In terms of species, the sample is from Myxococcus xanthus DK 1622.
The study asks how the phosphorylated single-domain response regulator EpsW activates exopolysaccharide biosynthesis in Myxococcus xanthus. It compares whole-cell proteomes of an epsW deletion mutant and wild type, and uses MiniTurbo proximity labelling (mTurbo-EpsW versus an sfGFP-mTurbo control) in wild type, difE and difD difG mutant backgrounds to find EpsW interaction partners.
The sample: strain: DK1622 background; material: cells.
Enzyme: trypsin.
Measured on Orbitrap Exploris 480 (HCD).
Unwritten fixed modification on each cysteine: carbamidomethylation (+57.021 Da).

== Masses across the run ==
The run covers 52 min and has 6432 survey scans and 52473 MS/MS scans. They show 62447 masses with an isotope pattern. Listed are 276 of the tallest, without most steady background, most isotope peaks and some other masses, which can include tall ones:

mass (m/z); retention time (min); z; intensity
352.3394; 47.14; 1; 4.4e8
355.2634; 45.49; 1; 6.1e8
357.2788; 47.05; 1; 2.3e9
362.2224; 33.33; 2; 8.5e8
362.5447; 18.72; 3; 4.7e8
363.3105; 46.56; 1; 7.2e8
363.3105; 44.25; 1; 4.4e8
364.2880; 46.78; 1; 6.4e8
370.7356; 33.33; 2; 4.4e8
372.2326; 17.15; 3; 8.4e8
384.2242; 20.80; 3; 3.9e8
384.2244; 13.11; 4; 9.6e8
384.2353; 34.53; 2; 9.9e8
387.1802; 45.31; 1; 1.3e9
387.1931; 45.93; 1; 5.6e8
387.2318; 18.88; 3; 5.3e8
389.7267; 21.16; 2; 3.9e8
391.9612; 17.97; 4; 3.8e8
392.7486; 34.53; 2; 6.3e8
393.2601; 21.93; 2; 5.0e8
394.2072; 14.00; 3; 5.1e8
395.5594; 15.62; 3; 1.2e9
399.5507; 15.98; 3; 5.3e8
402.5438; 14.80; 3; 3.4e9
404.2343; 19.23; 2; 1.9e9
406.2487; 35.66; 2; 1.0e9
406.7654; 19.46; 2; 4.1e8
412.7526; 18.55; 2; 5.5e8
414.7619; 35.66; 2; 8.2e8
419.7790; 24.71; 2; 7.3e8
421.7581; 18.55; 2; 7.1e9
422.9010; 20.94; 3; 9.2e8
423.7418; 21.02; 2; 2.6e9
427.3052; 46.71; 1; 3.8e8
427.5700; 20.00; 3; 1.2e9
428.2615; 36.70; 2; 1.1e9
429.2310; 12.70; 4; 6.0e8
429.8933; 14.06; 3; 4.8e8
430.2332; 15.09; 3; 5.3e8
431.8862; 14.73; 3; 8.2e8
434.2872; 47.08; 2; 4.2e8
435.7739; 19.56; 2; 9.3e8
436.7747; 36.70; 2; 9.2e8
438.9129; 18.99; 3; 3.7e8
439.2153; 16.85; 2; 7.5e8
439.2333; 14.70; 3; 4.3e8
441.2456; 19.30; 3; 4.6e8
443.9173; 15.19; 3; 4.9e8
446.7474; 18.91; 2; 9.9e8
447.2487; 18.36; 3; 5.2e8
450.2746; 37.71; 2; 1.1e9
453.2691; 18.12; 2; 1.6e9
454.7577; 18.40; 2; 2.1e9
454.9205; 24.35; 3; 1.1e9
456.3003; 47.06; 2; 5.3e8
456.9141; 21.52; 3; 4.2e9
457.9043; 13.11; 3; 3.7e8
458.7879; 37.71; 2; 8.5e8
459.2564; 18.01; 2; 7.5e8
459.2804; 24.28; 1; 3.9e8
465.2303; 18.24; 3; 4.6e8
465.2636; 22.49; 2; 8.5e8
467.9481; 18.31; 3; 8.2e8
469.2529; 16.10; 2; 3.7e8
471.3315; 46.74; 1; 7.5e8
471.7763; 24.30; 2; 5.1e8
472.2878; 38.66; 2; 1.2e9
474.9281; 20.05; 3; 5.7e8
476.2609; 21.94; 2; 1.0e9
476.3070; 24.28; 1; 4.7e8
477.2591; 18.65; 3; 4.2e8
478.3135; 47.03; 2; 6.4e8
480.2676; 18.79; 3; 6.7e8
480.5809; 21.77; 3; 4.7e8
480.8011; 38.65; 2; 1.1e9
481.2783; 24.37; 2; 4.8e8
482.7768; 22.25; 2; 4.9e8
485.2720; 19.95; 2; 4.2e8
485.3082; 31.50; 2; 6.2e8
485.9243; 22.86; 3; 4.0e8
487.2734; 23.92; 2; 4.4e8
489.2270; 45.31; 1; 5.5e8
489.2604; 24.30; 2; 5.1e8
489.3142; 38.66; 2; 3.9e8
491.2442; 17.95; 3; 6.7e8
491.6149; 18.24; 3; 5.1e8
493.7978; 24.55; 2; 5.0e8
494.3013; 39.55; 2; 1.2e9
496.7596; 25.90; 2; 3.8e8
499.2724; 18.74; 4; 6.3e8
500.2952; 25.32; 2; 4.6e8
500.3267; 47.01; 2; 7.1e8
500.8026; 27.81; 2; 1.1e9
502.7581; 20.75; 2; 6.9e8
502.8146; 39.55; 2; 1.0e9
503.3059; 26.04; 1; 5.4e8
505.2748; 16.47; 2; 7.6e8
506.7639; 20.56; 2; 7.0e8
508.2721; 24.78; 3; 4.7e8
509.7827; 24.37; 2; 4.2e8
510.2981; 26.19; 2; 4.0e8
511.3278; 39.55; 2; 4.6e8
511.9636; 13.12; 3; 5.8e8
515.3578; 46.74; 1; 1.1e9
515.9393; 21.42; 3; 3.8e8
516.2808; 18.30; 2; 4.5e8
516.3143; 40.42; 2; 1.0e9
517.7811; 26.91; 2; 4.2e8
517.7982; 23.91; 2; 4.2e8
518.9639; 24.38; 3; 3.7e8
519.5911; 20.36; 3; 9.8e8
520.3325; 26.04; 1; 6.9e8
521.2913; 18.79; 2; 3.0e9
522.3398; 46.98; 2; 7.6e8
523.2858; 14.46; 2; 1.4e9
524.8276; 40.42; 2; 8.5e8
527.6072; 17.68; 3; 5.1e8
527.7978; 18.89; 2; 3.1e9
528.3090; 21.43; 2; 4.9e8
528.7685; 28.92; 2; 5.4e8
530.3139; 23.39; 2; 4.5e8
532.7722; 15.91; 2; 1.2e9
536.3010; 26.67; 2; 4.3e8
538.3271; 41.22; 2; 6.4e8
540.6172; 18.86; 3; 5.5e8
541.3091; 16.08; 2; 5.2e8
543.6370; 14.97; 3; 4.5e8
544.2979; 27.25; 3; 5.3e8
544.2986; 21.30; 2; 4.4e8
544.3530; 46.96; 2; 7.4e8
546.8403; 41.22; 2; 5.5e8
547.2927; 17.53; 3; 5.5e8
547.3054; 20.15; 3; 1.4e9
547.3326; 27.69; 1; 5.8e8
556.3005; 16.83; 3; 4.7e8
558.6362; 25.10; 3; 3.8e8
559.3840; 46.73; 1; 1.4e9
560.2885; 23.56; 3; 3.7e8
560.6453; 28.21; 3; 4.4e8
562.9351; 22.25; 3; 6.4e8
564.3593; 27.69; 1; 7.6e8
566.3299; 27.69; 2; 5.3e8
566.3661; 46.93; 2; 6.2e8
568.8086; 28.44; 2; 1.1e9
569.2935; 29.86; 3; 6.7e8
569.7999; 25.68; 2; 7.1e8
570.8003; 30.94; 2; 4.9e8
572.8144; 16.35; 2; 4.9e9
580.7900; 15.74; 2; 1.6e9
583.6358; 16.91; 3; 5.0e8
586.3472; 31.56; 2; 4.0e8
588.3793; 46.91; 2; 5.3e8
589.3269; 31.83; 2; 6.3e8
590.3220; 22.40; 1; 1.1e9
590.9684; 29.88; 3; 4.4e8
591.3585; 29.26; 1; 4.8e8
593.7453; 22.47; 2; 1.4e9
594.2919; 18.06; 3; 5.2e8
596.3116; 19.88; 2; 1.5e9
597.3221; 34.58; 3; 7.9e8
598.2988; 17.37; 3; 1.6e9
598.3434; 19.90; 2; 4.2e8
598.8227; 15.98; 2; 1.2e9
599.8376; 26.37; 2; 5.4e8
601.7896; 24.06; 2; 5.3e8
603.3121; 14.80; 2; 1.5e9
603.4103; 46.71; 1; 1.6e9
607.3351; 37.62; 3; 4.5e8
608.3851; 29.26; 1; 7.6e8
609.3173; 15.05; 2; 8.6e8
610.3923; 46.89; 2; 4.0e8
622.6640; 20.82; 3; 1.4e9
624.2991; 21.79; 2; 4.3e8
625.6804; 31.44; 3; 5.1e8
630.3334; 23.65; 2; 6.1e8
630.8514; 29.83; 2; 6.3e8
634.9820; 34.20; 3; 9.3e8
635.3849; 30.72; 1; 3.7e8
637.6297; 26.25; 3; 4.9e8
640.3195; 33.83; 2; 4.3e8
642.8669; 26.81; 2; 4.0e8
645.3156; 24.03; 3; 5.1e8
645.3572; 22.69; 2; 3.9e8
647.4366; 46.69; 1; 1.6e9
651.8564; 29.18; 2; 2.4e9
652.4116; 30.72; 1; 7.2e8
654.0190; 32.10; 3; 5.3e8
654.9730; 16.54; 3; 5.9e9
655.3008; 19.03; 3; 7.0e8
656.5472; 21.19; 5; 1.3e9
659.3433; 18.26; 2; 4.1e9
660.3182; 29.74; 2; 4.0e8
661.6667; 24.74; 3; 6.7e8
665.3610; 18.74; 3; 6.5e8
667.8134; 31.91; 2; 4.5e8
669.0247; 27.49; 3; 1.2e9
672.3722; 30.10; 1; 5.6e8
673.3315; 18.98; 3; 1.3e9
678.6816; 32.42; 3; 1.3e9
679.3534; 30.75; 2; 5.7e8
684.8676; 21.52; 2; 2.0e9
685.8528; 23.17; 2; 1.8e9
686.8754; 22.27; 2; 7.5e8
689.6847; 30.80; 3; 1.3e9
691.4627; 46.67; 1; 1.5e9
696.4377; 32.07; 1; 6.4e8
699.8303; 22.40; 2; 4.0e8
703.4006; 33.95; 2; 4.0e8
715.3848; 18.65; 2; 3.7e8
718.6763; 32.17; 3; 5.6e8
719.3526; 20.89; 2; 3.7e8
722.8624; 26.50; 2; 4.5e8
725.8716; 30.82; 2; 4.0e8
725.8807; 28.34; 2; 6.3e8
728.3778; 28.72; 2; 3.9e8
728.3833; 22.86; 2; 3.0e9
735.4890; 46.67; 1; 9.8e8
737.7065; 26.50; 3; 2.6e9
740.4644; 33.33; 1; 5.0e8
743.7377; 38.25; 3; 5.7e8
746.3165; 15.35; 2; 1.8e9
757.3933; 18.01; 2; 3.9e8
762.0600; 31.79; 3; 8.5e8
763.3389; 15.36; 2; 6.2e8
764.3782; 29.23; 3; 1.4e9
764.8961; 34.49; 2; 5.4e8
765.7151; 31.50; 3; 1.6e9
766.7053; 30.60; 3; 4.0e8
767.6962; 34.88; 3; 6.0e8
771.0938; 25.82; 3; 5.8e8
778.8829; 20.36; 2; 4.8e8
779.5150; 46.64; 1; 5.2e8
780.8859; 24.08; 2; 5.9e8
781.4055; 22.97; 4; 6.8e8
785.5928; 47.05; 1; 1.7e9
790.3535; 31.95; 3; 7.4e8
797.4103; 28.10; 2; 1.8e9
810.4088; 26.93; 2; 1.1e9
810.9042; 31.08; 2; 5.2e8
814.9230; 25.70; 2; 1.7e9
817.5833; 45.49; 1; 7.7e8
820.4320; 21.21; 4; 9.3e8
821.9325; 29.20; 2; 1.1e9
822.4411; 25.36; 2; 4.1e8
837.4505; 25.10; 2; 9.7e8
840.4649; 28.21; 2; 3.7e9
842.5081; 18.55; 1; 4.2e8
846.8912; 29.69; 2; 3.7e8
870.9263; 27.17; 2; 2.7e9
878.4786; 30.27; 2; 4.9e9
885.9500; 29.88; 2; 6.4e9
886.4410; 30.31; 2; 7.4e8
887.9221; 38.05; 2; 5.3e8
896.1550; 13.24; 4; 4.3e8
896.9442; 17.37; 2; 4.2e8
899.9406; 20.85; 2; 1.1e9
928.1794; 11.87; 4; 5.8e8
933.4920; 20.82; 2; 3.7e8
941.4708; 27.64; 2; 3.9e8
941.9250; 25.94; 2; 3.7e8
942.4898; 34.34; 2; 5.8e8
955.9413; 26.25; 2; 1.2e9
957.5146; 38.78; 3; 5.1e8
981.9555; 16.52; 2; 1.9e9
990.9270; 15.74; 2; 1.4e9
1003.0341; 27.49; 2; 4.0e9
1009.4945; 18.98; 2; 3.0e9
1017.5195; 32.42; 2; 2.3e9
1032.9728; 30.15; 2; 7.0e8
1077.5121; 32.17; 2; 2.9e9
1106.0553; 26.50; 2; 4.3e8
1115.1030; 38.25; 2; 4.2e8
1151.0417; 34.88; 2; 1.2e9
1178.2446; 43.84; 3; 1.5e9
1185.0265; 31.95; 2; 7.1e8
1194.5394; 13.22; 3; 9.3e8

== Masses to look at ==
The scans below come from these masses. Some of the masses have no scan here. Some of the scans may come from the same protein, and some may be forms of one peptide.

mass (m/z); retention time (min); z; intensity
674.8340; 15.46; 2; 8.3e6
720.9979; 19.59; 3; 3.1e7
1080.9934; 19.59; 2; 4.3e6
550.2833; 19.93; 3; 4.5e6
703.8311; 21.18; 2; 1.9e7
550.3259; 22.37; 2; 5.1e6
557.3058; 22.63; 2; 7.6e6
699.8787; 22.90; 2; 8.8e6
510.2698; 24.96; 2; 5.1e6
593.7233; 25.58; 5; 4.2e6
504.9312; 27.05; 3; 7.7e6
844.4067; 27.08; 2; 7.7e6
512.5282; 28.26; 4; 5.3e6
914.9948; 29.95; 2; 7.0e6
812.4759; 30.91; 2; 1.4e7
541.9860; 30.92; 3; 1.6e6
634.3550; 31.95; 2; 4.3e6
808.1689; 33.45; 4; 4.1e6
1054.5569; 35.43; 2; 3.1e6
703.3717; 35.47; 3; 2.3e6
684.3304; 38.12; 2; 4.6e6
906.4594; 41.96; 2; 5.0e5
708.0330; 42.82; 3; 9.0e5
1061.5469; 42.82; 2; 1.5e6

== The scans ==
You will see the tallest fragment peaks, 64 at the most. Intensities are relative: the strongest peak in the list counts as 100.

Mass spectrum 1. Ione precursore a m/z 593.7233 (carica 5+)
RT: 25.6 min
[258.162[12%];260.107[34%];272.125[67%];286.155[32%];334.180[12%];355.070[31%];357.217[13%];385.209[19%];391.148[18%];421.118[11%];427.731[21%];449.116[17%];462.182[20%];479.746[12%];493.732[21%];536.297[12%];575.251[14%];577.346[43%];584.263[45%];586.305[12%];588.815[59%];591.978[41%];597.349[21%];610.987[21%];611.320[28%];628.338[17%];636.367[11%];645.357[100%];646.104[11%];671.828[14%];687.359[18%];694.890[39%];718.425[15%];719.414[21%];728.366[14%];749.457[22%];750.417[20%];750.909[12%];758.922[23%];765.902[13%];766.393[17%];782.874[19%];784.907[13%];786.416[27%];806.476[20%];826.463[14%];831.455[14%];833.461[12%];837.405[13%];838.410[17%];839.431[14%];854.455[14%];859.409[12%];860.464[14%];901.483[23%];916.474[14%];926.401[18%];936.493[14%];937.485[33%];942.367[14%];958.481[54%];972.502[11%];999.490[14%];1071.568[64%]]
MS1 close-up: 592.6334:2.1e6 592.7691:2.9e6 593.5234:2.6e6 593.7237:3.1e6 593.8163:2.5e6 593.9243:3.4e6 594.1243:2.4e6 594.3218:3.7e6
Explained peaks: y5 = 597.349, y10++ = 588.815, y11++ = 645.357, y12++ = 694.890, y13++ = 758.922, y15+++ = 591.978, y16+++ = 610.987, y17++ = 972.502, y23+++ = 860.464, b3 = 272.125, b4 = 385.209, y9-H2O = 1071.568, y9-H2O++ = 536.297, y13-NH3++ = 750.417, y16+++ iso1 = 611.320
What it could be:
- AEALPEKAPLLGPCQVLSQQHVHITAR picked at isotope +1 - 90%
From: Polyketide synthase type I (MXAN_3619, Q1D6B7)

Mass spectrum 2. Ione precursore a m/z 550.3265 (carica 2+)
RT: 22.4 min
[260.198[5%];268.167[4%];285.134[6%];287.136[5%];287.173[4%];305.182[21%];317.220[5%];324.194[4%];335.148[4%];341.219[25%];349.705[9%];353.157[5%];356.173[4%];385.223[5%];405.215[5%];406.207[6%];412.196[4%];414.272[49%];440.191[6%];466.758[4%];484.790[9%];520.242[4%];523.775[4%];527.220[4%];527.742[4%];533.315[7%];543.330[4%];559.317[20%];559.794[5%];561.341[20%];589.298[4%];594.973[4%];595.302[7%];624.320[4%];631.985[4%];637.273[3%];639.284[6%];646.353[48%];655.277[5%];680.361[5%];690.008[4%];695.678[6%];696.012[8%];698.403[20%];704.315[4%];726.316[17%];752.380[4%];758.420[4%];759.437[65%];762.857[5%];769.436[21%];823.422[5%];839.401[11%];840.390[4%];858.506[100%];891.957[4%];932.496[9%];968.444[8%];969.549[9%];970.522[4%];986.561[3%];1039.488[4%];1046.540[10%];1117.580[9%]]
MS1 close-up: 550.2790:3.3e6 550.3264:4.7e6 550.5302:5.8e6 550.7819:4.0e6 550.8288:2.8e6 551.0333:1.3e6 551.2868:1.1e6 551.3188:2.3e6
Explained peaks: y5 = 559.317, y6 = 646.353, y7 = 759.437, y8 = 858.506, y9 = 986.561, b3 = 341.219, b3-NH3 = 324.194
What it could be:
- LQVLSGEVVR - 99%
From: histidine kinase (MXAN_3812, Q1D5S9)
Probably mixed in: LSSQHSQALEANYAHFPGLK, charge 4, m/z 550.28; its peaks: y2 = 260.198, y3 = 317.220, y4 = 414.272, y5 = 561.341, y6 = 698.403, y7 = 769.436, b8 = 839.401, y8 = 932.496, y9 = 1046.540, y10 = 1117.580

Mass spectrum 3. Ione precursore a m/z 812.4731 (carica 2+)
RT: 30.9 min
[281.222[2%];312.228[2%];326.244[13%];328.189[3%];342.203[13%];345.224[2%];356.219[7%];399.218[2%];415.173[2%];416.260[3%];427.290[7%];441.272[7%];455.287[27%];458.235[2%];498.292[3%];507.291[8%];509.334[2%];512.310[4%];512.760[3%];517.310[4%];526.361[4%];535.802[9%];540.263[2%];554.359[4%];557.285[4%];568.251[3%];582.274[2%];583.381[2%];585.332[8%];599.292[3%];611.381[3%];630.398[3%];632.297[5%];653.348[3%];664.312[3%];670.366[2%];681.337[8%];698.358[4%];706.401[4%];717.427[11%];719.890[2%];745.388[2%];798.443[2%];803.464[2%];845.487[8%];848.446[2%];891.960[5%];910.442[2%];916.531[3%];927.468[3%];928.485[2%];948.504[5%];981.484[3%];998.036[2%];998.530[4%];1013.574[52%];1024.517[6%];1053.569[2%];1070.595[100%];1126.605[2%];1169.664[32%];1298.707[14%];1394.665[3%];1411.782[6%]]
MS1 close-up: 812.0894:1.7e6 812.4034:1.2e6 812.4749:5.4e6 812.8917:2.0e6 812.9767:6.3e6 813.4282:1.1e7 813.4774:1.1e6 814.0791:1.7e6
Explained peaks: y3 = 345.224, y4 = 416.260, y5 = 517.310, y6 = 630.398, y7 = 717.427, y8 = 845.487, y9 = 916.531, y10 = 1013.574, y10++ = 507.291, y11 = 1070.595, y11++ = 535.802, y12 = 1169.664, y12++ = 585.332, y13 = 1298.707, y14 = 1411.782, y14++ = 706.401, b3 = 326.244, b4 = 455.287, b5 = 554.359, b6 = 611.381, y10-H2O++ = 498.292, y11-NH3 = 1053.569, a4 = 427.290, a5 = 526.361, a6 = 583.381, p-H2O++ = 803.464, int. LEV = 342.203, int. LLE = 356.219
What it could be:
- VLLEVGPAQSLTAVAR - 99%
From: Polyketide synthase type I (MXAN_3619, Q1D6B7)

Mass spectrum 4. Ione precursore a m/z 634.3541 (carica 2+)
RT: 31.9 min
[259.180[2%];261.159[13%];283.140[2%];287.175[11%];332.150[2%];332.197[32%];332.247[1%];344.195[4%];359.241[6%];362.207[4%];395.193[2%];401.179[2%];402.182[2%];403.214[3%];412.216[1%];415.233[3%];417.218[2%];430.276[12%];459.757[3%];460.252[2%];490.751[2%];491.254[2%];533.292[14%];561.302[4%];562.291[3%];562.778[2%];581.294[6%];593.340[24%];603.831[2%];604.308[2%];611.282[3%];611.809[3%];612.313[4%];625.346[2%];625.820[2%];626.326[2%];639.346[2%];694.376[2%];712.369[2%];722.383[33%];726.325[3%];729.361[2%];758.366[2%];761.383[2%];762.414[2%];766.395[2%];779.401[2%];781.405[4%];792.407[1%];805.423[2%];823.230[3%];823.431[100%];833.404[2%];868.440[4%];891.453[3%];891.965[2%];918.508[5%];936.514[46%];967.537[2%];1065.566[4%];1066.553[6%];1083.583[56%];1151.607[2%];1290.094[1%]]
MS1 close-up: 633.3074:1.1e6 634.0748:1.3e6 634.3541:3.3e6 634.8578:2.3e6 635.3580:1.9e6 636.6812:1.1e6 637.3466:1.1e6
Explained peaks: y3 = 359.241, y4 = 430.276, y5 = 593.340, y6 = 722.383, y7 = 823.431, y7++ = 412.216, y8 = 936.514, y9 = 1083.583, b3 = 332.197, y7-H2O = 805.423, y7-H2O++ = 403.214, y8-H2O = 918.508, y8-H2O++ = 459.757, y8-NH3++ = 460.252, y9-H2O = 1065.566, y9-NH3 = 1066.553, y9-H2O++ = 533.292, b8-H2O = 891.453, p-H2O++ = 625.346, int. IF = 261.159, int. FLT-H2O = 344.195, int. FLT = 362.207
What it could be:
- AIFLTEYALAR - 99%
From: Polyketide synthase type I (MXAN_3619, Q1D6B7)

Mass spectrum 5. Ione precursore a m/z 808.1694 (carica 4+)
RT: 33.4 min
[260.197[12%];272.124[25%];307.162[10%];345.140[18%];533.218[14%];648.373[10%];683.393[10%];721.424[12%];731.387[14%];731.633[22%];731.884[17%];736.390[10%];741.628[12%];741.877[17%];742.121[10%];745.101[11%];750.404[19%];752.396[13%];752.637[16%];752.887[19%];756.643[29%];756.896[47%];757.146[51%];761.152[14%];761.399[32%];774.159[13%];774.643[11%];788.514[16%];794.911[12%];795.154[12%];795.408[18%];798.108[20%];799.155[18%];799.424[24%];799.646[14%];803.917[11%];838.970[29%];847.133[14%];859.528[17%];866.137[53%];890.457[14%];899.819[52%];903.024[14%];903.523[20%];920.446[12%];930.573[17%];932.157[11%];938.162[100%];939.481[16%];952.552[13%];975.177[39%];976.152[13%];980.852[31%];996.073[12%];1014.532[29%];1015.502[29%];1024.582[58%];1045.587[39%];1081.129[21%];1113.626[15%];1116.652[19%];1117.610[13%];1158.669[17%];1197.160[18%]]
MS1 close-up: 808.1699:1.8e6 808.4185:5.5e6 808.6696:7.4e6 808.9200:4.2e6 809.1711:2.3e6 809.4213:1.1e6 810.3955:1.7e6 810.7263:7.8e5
Explained peaks: y2 = 260.197, y9 = 859.528, y10 = 930.573, y11 = 1045.587, y12 = 1158.669, y13++ = 648.373, y17++ = 838.970, y18++ = 903.024, y19++ = 952.552, y20++ = 996.073, y21++ = 1024.582, y21+++ = 683.393, y22++ = 1081.129, y23++ = 1116.652, y24+++ = 798.108, y25+++ = 847.133, y26+++ = 866.137, y27+++ = 899.819, y28+++ = 938.162, y29+++ = 980.852, y30+++ = 1014.532, y30++++ = 761.152, b5 = 533.218, b3-H2O = 272.124, p-NH3++++ = 803.917, int. TQD = 345.140, y30++++ iso1 = 761.399, y18++ iso1 = 903.523
What it could be:
- TSTQDTGFCALGSVKPNIGHLDAASGIASLIK - 99%
From: Polyketide synthase type I (MXAN_3619, Q1D6B7)

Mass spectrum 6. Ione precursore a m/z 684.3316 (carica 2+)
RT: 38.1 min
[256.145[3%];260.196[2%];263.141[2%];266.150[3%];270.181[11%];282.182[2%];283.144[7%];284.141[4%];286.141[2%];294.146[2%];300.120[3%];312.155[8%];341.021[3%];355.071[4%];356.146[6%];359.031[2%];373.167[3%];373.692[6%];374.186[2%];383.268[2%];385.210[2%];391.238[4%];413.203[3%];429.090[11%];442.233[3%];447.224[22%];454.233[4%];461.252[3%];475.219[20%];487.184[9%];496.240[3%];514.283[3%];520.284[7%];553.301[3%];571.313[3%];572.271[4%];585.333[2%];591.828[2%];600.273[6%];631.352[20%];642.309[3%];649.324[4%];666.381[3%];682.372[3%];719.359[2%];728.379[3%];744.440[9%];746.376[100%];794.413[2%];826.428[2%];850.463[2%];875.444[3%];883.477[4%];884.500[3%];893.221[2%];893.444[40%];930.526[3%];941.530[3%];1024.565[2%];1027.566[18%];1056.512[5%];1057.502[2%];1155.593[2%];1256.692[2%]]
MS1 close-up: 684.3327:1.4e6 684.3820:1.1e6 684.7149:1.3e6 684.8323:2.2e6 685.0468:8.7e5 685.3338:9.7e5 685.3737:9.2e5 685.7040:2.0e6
Explained peaks: y2 = 260.196, y3 = 391.238, y4 = 520.284, y5 = 649.324, y6 = 746.376, y6++ = 373.692, y7 = 893.444, y7++ = 447.224, y8 = 1056.512, b3 = 312.155, b4 = 475.219, b3-H2O = 294.146, int. PEE = 356.146, int. PEEM = 487.184, int. PEEML = 600.273
What it could be:
- (-17.03)-QSLYFPEEMLK - 99%
From: TIGR04563 family protein (MXAN_4361, Q1D489)
Probably mixed in: VVALPSDLTQPWLGLSQAR, charge 3, m/z 684.38; its peaks: b3 = 270.181, b4 = 383.268, y6 = 631.352, y7 = 744.440, b10 = 1024.565, y9 = 1027.566

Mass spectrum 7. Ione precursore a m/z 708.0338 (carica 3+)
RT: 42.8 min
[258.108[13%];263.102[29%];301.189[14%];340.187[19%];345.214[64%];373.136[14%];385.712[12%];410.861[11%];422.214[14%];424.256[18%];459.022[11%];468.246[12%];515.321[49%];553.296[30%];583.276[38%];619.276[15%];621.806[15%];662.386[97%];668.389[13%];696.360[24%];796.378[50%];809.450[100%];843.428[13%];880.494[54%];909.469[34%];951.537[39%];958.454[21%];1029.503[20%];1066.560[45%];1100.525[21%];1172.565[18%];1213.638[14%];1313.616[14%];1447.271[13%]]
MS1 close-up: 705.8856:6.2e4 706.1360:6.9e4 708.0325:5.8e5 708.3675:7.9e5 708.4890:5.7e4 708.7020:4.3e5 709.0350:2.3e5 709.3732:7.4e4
Explained peaks: y3 = 345.214, y5 = 515.321, y6 = 662.386, y7 = 809.450, y8 = 880.494, y9 = 951.537, y10 = 1066.560, y11 = 1213.638, b5 = 424.256, b6 = 553.296, b9 = 796.378, b10 = 909.469, b14 = 1313.616, int. EGA = 258.108, int. FD = 263.102, int. PIE = 340.187, int. EGAD = 373.136, int. PIEGA = 468.246, int. PIEGAD = 583.276
What it could be:
- AAAPIEGADLFDAAFFGITPK - 99%
From: Polyketide synthase type I (MXAN_3619, Q1D6B7)

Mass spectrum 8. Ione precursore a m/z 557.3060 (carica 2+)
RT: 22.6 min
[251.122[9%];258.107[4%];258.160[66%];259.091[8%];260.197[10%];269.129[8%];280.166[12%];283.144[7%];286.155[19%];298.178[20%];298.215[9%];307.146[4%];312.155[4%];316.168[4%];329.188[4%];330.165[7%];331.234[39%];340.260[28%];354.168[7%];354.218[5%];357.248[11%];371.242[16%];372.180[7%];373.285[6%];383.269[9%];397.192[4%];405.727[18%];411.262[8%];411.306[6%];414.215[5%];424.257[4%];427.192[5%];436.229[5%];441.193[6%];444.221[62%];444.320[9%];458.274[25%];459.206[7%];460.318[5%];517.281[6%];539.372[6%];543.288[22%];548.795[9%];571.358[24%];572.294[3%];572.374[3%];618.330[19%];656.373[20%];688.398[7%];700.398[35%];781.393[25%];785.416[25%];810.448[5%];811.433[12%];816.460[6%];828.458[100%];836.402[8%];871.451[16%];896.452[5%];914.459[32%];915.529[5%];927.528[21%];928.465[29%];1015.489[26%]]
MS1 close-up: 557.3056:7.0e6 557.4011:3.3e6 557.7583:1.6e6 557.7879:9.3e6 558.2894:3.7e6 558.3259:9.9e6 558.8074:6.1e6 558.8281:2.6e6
Explained peaks: y3 = 371.242, y4 = 458.274, y5 = 571.358, y6 = 700.398, y7 = 828.458, y8 = 927.528, b2 = 286.155, b3 = 414.215, y3-NH3 = 354.218, y7-H2O = 810.448, y7-NH3 = 811.433, y7-H2O++ = 405.727, b3-NH3 = 397.192, a2 = 258.160, p-NH3++ = 548.795, int. LSP-H2O = 280.166, int. LSP = 298.178, int. ELS-H2O = 312.155, int. ELS = 330.165
What it could be:
- WVQELSPVR - 99%
From: Polyketide synthase type I (MXAN_3619, Q1D6B7)

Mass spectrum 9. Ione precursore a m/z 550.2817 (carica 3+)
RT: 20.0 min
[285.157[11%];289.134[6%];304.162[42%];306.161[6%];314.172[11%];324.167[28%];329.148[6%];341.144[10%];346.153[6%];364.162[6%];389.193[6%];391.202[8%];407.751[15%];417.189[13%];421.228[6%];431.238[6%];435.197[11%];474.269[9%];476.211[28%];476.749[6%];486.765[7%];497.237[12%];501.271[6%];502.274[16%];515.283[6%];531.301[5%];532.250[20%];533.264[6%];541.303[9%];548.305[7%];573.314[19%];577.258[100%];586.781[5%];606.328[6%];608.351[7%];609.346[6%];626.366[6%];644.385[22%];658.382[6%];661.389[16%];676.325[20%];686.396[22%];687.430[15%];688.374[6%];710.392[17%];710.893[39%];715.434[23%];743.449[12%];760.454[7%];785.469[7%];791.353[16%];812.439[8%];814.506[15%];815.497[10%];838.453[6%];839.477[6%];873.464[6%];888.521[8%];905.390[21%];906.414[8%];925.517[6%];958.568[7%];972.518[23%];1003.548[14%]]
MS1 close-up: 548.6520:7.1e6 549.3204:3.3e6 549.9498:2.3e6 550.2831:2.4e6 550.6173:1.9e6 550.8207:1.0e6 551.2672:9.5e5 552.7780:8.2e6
Explained peaks: y2 = 304.162, y4 = 476.211, y5 = 577.258, y5++ = 289.134, y6 = 676.325, y7 = 791.353, y8 = 905.390, y11++ = 586.781, b6 = 644.385, b7 = 743.449, b9 = 972.518, b9++ = 486.765, b6-H2O = 626.366, b8-H2O = 839.477, b12-H2O++ = 606.328, int. AVN = 285.157, int. VND = 329.148, int. PAVND = 497.237
What it could be:
- IKSFPAVNDVTGDER picked at isotope +1 - 99%
From: TIGR04563 family protein (MXAN_4361, Q1D489)

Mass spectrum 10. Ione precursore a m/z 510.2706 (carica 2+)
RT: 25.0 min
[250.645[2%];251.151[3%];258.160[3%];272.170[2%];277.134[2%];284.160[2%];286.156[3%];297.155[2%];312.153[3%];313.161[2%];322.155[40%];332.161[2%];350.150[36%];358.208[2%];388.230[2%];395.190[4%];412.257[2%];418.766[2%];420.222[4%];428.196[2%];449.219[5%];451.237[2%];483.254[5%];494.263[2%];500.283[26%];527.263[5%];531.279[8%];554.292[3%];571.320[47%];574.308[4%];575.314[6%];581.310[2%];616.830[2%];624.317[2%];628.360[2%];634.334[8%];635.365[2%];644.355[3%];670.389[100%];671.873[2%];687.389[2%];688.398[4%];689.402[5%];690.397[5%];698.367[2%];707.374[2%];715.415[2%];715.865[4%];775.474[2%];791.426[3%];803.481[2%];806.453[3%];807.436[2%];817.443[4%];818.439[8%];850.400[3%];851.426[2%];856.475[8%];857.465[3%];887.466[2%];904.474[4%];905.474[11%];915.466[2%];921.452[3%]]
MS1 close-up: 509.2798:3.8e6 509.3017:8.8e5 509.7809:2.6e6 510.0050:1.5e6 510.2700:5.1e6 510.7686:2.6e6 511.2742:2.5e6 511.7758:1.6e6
Explained peaks: y4 = 500.283, y4++ = 250.645, y5 = 571.320, y6 = 670.389, y7 = 856.475, b2 = 350.150, b3 = 449.219, y4-NH3 = 483.254, y5-NH3 = 554.292, y7-NH3++ = 420.222, a2 = 322.155, int. WV-CO = 258.160, int. WV = 286.156
What it could be:
- YWVAPLDR - 99%
From: Polyketide synthase type I (MXAN_3619, Q1D6B7)

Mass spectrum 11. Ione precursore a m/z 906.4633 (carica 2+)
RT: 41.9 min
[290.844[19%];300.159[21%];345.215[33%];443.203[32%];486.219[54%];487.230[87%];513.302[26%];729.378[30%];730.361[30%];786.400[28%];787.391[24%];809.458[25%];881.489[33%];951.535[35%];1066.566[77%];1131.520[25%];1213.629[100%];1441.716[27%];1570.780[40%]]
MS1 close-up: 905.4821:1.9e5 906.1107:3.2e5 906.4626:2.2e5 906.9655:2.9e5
Against scan 7, the neutral mass is about 310.17 Da lighter. Recurring here: that scan's y3, y7, y9, y10 and y11. Shifted by that mass: that scan's b9 to 486.219 (b5 here).
Explained peaks: y3 = 345.215, y7 = 809.458, y9 = 951.535, y10 = 1066.566, y11 = 1213.629, b3 = 300.159, b5 = 486.219
What it could be:
- IEGADLFDAAFFGITPK - 99%
From: Polyketide synthase type I (MXAN_3619, Q1D6B7)

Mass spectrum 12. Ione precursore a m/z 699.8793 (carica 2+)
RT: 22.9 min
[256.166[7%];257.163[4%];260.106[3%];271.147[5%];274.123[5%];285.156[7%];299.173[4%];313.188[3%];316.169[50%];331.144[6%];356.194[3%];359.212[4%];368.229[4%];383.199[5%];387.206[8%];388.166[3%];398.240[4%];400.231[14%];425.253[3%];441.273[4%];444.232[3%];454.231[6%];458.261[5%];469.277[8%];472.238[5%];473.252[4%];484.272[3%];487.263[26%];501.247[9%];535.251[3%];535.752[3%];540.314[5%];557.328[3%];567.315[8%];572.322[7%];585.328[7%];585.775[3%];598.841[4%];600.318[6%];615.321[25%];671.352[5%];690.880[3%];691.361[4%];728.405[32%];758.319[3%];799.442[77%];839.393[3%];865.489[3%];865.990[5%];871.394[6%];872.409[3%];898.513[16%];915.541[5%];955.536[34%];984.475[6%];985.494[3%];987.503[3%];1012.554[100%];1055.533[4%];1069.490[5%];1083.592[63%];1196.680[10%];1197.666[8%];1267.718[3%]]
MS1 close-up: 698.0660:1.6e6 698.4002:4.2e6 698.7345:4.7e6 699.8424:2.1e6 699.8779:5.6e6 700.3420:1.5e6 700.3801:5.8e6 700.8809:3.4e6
Explained peaks: y3 = 400.231, y4 = 487.263, y5 = 615.321, y6 = 728.405, y7 = 799.442, y8 = 898.513, y9 = 955.536, y10 = 1012.554, y11 = 1083.592, y12 = 1196.680, y12++ = 598.841, y13 = 1267.718, b3 = 316.169, b4 = 387.206, b5 = 444.232, b6 = 501.247, b7 = 600.318, b8 = 671.352, a4 = 359.212, a6 = 473.252, a7 = 572.322, p-H2O++ = 690.880, p-NH3++ = 691.361, int. ALA = 256.166, int. AGGV = 285.156, int. LAGG = 299.173, int. ALQ = 313.188
What it could be:
- MALAGGVALQSPQR - 50%
- MALAGGVAIQSPQR - 50%
From: Polyketide synthase type I (MXAN_3619, Q1D6B7)

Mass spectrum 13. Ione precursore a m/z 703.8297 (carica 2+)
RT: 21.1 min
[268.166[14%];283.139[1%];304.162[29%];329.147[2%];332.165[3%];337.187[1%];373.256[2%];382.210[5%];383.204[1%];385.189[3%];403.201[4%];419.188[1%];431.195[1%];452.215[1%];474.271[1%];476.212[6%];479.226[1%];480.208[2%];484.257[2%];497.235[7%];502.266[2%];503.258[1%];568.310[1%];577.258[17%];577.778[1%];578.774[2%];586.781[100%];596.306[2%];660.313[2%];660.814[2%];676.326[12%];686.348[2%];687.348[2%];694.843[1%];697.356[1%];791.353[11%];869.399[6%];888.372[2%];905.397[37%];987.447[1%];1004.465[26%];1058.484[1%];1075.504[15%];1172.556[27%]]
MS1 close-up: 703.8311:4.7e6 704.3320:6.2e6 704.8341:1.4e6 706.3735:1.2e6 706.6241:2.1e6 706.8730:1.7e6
Explained peaks: y2 = 304.162, y3 = 419.188, y4 = 476.212, y5 = 577.258, y6 = 676.326, y7 = 791.353, y8 = 905.397, y9 = 1004.465, y10 = 1075.504, y11 = 1172.556, y11++ = 586.781, y12++ = 660.313, b4 = 403.201, b5 = 502.266, y8-NH3 = 888.372, y9-NH3 = 987.447, y10-NH3 = 1058.484, y11-H2O++ = 577.778, b4-H2O = 385.189, b5-H2O = 484.257, a5 = 474.271, int. PAV = 268.166, int. VND = 329.147, int. PAVN = 382.210, int. PAVND = 497.235, int. PAVNDV = 596.306, y12++ iso1 = 660.814
What it could be:
- SFPAVNDVTGDER - 99%
From: TIGR04563 family protein (MXAN_4361, Q1D489)

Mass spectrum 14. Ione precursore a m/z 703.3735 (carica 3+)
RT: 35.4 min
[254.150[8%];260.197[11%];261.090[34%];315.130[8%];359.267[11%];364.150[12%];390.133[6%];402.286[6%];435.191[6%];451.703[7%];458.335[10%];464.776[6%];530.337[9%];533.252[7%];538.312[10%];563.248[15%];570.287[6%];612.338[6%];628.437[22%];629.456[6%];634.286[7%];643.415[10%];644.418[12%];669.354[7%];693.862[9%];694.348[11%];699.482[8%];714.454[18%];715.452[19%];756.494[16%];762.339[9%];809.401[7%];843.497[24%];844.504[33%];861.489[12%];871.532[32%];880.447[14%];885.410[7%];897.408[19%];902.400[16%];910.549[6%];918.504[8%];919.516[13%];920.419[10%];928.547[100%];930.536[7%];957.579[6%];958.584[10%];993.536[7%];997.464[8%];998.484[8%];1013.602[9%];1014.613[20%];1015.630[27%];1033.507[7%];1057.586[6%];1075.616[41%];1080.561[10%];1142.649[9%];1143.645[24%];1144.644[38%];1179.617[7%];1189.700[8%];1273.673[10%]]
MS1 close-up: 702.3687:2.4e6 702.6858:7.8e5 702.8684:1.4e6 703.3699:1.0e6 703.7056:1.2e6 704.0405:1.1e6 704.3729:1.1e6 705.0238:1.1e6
Explained peaks: y2 = 260.197, y3 = 359.267, y4 = 458.335, y6 = 628.437, y7 = 699.482, y8 = 756.494, y9 = 871.532, y10 = 928.547, y10++ = 464.776, y11 = 1075.616, y11++ = 538.312, b3 = 364.150, b4 = 435.191, b5 = 563.248, b6 = 634.286, b7 = 762.339, b9 = 920.419, b10 = 1033.507, b9-H2O = 902.400, int. DAQ = 315.130
What it could be:
- TFDAQAQGTLFGN(+0.98)GAGLVVLK - 99%
From: Polyketide synthase type I (MXAN_3619, Q1D6B7)

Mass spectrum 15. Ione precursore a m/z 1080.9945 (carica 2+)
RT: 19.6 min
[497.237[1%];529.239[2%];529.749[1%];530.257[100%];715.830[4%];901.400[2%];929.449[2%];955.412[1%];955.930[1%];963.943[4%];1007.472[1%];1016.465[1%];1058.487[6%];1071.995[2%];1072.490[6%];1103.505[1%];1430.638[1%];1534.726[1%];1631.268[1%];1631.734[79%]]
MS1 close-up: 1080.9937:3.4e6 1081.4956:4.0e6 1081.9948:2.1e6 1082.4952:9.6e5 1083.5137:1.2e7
Explained peaks: y4 = 530.257, y7 = 929.449, y8 = 1058.487, y12++ = 715.830, y17++ = 963.943, b11 = 1103.505, b15 = 1631.734, b18++ = 1007.472, p-H2O++ = 1071.995, p-NH3++ = 1072.490, int. PAVND = 497.237, int. DERQ = 529.239
What it could be:
- SFPAVNDVTGDERQDPREE - 90%
From: TIGR04563 family protein (MXAN_4361, Q1D489)

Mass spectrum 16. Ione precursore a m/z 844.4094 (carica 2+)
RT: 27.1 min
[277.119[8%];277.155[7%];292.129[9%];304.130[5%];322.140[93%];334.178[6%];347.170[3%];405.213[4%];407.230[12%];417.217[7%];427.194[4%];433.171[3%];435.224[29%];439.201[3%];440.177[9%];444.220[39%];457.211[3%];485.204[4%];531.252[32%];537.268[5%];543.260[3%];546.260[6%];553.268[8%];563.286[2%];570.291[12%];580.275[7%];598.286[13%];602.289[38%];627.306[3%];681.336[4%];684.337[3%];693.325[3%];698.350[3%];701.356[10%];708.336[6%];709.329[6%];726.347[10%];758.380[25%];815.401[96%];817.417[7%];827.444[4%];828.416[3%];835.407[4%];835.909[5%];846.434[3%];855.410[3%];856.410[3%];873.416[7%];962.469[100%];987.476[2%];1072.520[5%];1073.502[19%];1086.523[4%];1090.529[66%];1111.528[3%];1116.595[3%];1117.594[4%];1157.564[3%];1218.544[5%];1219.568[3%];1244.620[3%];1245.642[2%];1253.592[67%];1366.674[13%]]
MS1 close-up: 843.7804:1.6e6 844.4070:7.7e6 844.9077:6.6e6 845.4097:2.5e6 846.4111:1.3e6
Explained peaks: y3 = 347.170, y4 = 444.220, y5 = 531.252, y6 = 602.289, y7 = 701.356, y8 = 758.380, y9 = 815.401, y10 = 962.469, y11 = 1090.529, y12 = 1253.592, y13 = 1366.674, b3 = 322.140, b4 = 435.224, b5 = 598.286, b6 = 726.347, b7 = 873.416, b10 = 1086.523, b11 = 1157.564, y4-NH3 = 427.194, y7-NH3 = 684.337, y11-H2O = 1072.520, y11-NH3 = 1073.502, b3-H2O = 304.130, b4-H2O = 417.217, b5-H2O = 580.275, b6-H2O = 708.336, b7-H2O = 855.410, a4 = 407.230, a5 = 570.291, a6 = 698.350, p-H2O++ = 835.407, int. YL = 277.155, int. YQ = 292.129, int. GYL = 334.178, int. LYQ = 405.213, int. YQF = 439.201, p-H2O++ iso1 = 835.909, b7-H2O iso1 = 856.410
What it could be:
- TGYLYQFGGVASPDGR - 99%
From: Polyketide synthase type I (MXAN_3619, Q1D6B7)

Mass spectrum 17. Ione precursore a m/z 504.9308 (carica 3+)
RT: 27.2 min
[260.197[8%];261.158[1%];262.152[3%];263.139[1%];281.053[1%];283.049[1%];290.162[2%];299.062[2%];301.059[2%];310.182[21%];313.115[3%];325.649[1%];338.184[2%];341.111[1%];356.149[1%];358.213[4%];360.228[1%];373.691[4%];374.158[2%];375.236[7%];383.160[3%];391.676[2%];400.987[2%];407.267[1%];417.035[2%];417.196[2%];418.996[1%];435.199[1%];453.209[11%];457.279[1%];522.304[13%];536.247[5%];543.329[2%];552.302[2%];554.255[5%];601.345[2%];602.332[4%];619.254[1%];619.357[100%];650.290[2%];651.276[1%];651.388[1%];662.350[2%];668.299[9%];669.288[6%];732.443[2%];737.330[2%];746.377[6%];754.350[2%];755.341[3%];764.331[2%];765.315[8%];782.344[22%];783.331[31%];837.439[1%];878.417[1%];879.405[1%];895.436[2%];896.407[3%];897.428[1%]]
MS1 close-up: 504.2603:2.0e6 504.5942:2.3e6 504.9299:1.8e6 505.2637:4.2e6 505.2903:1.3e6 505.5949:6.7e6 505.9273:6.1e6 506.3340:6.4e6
Against scan 6, this peptide measures about 145.12 Da heavier. Recurring here: that scan's y2, y6 and y6++. Moved by the same mass: scan 6's b3 to 457.279 (b4 here).
Explained peaks: y2 = 260.197, y6 = 746.377, y6++ = 373.691, b4 = 457.279, b5-H2O = 602.332
What it could be:
- KQSLYFPEEMLK - 90%
From: TIGR04563 family protein (MXAN_4361, Q1D489)
Probably mixed in: HSLDTNNIPFLSR, charge 3, m/z 505.26; its peaks: y2 = 262.152, b3 = 338.184, y3 = 375.236, b4 = 453.209, y4 = 522.304, b5 = 554.255, y5 = 619.357, b6 = 668.299, y6 = 732.443, b7 = 782.344

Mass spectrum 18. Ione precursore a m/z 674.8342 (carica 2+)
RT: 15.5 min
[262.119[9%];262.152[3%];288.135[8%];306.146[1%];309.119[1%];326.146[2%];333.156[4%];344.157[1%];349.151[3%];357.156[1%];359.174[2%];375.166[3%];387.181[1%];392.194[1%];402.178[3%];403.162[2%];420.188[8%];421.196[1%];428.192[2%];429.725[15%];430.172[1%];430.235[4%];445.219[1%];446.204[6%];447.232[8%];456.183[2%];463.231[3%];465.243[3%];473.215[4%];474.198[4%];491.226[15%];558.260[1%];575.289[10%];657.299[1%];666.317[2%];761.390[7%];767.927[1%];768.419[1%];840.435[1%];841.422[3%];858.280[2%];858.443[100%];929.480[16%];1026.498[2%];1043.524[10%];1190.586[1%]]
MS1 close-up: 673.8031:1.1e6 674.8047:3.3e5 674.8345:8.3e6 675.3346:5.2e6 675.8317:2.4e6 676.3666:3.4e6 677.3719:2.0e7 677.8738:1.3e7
Explained peaks: y2 = 262.152, y4 = 447.232, y5 = 575.289, y7 = 761.390, y8 = 858.443, y8++ = 429.725, y9 = 929.480, y9++ = 465.243, y10 = 1043.524, y11 = 1190.586, b3 = 306.146, b4 = 420.188, b5 = 491.226, y5-NH3 = 558.260, y8-H2O = 840.435, y8-NH3 = 841.422, y10-NH3 = 1026.498, b3-H2O = 288.135, b4-H2O = 402.178, b4-NH3 = 403.162, b5-H2O = 473.215, b5-NH3 = 474.198, b7-H2O = 657.299, a4 = 392.194, a5 = 463.231, p-NH3++ = 666.317, int. FN = 262.119, int. FNA = 333.156, int. SFN = 349.151
What it could be:
- ASFNAPSVQGQSR - 99%
From: Polyketide synthase type I (MXAN_3619, Q1D6B7)

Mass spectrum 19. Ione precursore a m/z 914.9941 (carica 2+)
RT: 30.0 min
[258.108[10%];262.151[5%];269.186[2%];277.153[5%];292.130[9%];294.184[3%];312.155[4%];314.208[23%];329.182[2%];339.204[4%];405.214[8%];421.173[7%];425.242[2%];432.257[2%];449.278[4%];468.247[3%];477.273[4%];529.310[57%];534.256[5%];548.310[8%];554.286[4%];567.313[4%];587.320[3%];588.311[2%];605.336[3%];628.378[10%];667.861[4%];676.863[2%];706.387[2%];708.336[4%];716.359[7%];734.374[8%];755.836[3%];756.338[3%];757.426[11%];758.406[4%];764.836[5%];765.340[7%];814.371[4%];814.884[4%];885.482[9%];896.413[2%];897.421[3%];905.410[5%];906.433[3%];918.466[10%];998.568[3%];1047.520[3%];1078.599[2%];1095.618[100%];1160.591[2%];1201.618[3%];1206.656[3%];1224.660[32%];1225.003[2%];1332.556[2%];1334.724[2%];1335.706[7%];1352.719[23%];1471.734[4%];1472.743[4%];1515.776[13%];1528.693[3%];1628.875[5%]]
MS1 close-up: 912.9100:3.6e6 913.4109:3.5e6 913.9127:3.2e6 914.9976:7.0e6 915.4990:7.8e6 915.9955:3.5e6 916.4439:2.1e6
Explained peaks: y2 = 262.151, y4 = 432.257, y5 = 529.310, y6 = 628.378, y7 = 757.426, y8 = 885.482, y9 = 998.568, y10 = 1095.618, y10++ = 548.310, y11 = 1224.660, y12 = 1352.719, y12++ = 676.863, y13 = 1515.776, y14 = 1628.875, b3 = 314.208, b4 = 477.273, b5 = 605.336, b6 = 734.374, b10 = 1201.618, y10-NH3 = 1078.599, y11-H2O = 1206.656, y12-H2O++ = 667.861, b5-H2O = 587.320, b6-H2O = 716.359, a4 = 449.278, int. QE = 258.108, int. LY = 277.153, int. YQ = 292.130, int. PLQ = 339.204, int. LYQ = 405.214, int. YQE = 421.173, int. QEPL = 468.247, int. LYQE = 534.256, int. PLQEV = 567.313
What it could be:
- TVLYQEPLQEVPGLSR - 99%
From: Polyketide synthase type I (MXAN_3619, Q1D6B7)

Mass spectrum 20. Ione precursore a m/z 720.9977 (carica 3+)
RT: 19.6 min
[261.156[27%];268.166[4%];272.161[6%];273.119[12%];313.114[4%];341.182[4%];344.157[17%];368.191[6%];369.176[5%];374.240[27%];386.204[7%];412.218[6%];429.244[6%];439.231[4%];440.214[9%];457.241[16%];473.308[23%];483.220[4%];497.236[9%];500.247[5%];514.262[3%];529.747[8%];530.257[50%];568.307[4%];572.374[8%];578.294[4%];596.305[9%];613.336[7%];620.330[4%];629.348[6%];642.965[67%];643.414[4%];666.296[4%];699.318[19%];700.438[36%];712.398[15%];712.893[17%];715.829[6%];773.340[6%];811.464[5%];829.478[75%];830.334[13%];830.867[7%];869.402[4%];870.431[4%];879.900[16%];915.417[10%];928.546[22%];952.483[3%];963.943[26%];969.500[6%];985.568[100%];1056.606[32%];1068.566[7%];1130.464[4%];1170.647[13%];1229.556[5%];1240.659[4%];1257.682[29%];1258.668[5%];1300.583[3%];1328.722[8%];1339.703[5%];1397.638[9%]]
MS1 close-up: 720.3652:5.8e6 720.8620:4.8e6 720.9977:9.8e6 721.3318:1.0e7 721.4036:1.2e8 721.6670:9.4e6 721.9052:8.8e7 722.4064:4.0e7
Same neutral mass as scan 15, at another charge and at about the same time. Recurring here: that scan's y4, y12++ and y17++.
Explained peaks: y4 = 530.257, y6 = 773.340, y8++ = 529.747, y11++ = 666.296, y12++ = 715.829, y15++ = 879.900, y16++ = 915.417, y17++ = 963.943, y17+++ = 642.965
What it could be:
- SFPAVNDVTGDERQDPREE - 90%
From: TIGR04563 family protein (MXAN_4361, Q1D489)
Probably mixed in: IASNAGVEGAVVINK, charge 2, m/z 721.40; its peaks: y2 = 261.156, b3 = 272.161, y3 = 374.240, b4 = 386.204, b5 = 457.241, y4 = 473.308, b6 = 514.262, y5 = 572.374, y6 = 643.414, y7 = 700.438, y8 = 829.478, b10 = 870.431, y9 = 928.546, b11 = 969.500, y10 = 985.568, y11 = 1056.606, b12 = 1068.566, y12 = 1170.647, y13 = 1257.682, y14 = 1328.722

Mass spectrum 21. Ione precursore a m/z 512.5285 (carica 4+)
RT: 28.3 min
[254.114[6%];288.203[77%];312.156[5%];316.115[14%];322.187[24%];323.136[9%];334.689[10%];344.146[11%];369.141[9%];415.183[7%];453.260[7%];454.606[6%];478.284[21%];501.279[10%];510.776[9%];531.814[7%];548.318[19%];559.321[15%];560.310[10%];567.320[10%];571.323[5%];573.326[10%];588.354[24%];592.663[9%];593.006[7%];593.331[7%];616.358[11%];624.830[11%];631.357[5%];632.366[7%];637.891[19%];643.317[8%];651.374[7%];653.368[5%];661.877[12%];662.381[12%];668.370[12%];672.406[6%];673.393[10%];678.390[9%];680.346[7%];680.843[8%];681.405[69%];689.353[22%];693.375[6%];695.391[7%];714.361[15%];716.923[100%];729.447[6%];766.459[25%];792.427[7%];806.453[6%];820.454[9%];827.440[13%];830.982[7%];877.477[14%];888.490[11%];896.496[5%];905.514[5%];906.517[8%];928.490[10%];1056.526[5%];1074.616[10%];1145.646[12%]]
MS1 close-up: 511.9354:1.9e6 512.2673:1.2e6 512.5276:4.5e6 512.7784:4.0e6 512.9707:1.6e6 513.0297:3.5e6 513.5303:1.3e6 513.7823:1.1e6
Explained peaks: y2 = 288.203, y5 = 559.321, y6 = 672.406, y8 = 906.517, y9++ = 531.814, y10++ = 588.354, y11++ = 637.891, y12++ = 681.405, y12+++ = 454.606, y13++ = 716.923, y13+++ = 478.284, y14++ = 766.459, y15++ = 830.982, y16++ = 888.490, y16+++ = 592.663, b3-H2O = 254.114, b4-H2O = 369.141, b18-NH3++ = 928.490, int. ADE = 316.115, int. DEV = 344.146, int. ADEV = 415.183
What it could be:
- EAADEVASVLRPHLGVDLR - 99%
From: Polyketide synthase type I (MXAN_3619, Q1D6B7)

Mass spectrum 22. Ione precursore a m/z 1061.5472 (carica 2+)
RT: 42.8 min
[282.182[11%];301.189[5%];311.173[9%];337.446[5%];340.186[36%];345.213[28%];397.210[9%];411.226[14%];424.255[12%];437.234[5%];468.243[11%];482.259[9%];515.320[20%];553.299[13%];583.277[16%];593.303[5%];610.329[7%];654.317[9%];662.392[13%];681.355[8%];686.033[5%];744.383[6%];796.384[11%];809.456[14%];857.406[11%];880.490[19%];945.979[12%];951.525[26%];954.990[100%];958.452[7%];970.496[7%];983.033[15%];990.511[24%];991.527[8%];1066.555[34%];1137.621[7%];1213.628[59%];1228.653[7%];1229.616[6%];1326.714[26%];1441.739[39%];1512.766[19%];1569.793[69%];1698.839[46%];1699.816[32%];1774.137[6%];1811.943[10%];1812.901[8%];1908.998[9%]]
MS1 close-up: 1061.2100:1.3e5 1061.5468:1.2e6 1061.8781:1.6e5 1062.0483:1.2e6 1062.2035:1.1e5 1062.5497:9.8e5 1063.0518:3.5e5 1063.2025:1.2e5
The same neutral mass as scan 7, at another charge and at about the same time. Shared peaks include that scan's y3, y5, y6, y7, y8, y9, y10 and y11.
Explained peaks: y3 = 345.213, y5 = 515.320, y6 = 662.392, y7 = 809.456, y8 = 880.490, y9 = 951.525, y10 = 1066.555, y11 = 1213.628, y12 = 1326.714, y13 = 1441.739, y14 = 1512.766, y15 = 1569.793, y16 = 1698.839, y17 = 1811.943, y18 = 1908.998, y18++ = 954.990, y19++ = 990.511, b4 = 311.173, b5 = 424.255, b6 = 553.299, b7 = 610.329, b8 = 681.355, b9 = 796.384, y18-H2O++ = 945.979, int. API = 282.182, int. PIE = 340.186, int. PIEG = 397.210, int. APIE = 411.226, int. PIEGA = 468.243, int. PIEGAD = 583.277
What it could be:
- AAAPIEGADLFDAAFFGITPK - 99%
From: Polyketide synthase type I (MXAN_3619, Q1D6B7)

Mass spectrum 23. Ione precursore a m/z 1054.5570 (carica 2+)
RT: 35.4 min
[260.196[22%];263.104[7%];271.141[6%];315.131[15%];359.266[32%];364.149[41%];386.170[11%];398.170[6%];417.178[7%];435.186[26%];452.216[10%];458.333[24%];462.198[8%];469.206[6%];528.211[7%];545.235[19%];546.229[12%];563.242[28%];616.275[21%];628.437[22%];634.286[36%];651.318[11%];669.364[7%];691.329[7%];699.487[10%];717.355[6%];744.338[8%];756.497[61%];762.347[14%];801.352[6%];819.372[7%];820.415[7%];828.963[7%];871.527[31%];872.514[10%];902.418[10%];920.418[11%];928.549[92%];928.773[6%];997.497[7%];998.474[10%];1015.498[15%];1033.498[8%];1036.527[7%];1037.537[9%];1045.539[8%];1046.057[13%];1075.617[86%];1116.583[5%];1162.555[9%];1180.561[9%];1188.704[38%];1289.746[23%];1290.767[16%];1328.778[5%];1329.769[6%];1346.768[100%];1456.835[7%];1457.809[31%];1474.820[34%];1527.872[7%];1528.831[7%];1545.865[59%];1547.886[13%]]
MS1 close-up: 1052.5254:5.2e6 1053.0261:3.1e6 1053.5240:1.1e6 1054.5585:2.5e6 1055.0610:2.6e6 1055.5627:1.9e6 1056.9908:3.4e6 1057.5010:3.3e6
Same neutral mass as scan 14, at another charge and at about the same time. The peaks in common include that scan's y3, y4, y6, y7, y8, y9, y10 and y11.
Explained peaks: y2 = 260.196, y3 = 359.266, y4 = 458.333, y6 = 628.437, y7 = 699.487, y8 = 756.497, y9 = 871.527, y10 = 928.549, y11 = 1075.617, y12 = 1188.704, y13 = 1289.746, y14 = 1346.768, y15 = 1474.820, y16 = 1545.865, b3 = 364.149, b4 = 435.186, b5 = 563.242, b6 = 634.286, b7 = 762.347, b8 = 819.372, b9 = 920.418, b10 = 1033.498, b11 = 1180.561, y14-H2O = 1328.778, y15-H2O = 1456.835, y15-NH3 = 1457.809, y16-H2O = 1527.872, y16-NH3 = 1528.831, y17-NH3++ = 828.963, b4-H2O = 417.178, b5-H2O = 545.235, b5-NH3 = 546.229, b6-H2O = 616.275, b7-H2O = 744.338, b8-H2O = 801.352, b9-H2O = 902.418, b10-H2O = 1015.498, b11-H2O = 1162.555, p-H2O++ = 1045.539, p-NH3++ = 1046.057, int. FD = 263.104, int. AQA = 271.141, int. DAQ = 315.131, int. DAQA = 386.170, int. FDAQ = 462.198
What it could be:
- TFDAQAQGTLFGN(+0.98)GAGLVVLK - 99%
From: Polyketide synthase type I (MXAN_3619, Q1D6B7)

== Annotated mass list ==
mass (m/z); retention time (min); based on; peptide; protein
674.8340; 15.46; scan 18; ASFNAPSVQGQSR; Polyketide synthase type I (Q1D6B7)
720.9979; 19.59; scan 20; SFPAVNDVTGDERQDPREE; TIGR04563 family protein (Q1D489)
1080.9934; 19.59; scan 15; SFPAVNDVTGDERQDPREE; TIGR04563 family protein (Q1D489)
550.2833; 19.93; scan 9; IKSFPAVNDVTGDER picked at isotope +1; TIGR04563 family protein (Q1D489)
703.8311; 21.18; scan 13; SFPAVNDVTGDER; TIGR04563 family protein (Q1D489)
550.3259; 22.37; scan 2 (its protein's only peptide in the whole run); LQVLSGEVVR; histidine kinase (Q1D5S9) (rests on one peptide)
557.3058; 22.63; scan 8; WVQELSPVR; Polyketide synthase type I (Q1D6B7)
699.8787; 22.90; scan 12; MALAGGVALQSPQR (I or L uncertain); Polyketide synthase type I (Q1D6B7)
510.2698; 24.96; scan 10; YWVAPLDR; Polyketide synthase type I (Q1D6B7)
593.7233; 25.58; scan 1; AEALPEKAPLLGPCQVLSQQHVHITAR picked at isotope +1; Polyketide synthase type I (Q1D6B7)
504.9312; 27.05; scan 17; KQSLYFPEEMLK; TIGR04563 family protein (Q1D489)
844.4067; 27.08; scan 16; TGYLYQFGGVASPDGR; Polyketide synthase type I (Q1D6B7)
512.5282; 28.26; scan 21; EAADEVASVLRPHLGVDLR; Polyketide synthase type I (Q1D6B7)
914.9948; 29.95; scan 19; TVLYQEPLQEVPGLSR; Polyketide synthase type I (Q1D6B7)
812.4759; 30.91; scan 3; VLLEVGPAQSLTAVAR; Polyketide synthase type I (Q1D6B7)
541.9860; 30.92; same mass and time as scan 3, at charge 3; VLLEVGPAQSLTAVAR; Polyketide synthase type I (Q1D6B7)
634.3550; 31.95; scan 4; AIFLTEYALAR; Polyketide synthase type I (Q1D6B7)
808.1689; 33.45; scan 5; TSTQDTGFCALGSVKPNIGHLDAASGIASLIK; Polyketide synthase type I (Q1D6B7)
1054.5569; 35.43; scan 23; TFDAQAQGTLFGN(+0.98)GAGLVVLK; Polyketide synthase type I (Q1D6B7)
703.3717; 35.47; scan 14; TFDAQAQGTLFGN(+0.98)GAGLVVLK; Polyketide synthase type I (Q1D6B7)
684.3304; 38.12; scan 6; (-17.03)-QSLYFPEEMLK; TIGR04563 family protein (Q1D489)
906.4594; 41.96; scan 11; IEGADLFDAAFFGITPK; Polyketide synthase type I (Q1D6B7)
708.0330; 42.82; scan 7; AAAPIEGADLFDAAFFGITPK; Polyketide synthase type I (Q1D6B7)
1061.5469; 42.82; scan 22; AAAPIEGADLFDAAFFGITPK; Polyketide synthase type I (Q1D6B7)

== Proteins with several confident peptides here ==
- Scans 1, 3, 4, 5, 7, 8, 10, 11, 12, 14, 16, 18, 19, 21, 22 and 23: 14 peptides of Polyketide synthase type I (MXAN_3619, Q1D6B7). These scans cover residues 113-133, 248-277, 280-300, 329-341, 384-415, 605-639, 646-656, 842-857, 925-932, 1108-1134 and 1174-1182 of its 1580 residues.
- Scans 6, 9, 13, 15, 17 and 20: 5 peptides of TIGR04563 family protein (MXAN_4361, Q1D489). These scans cover residues 59-70 and 98-118 of its 118 residues.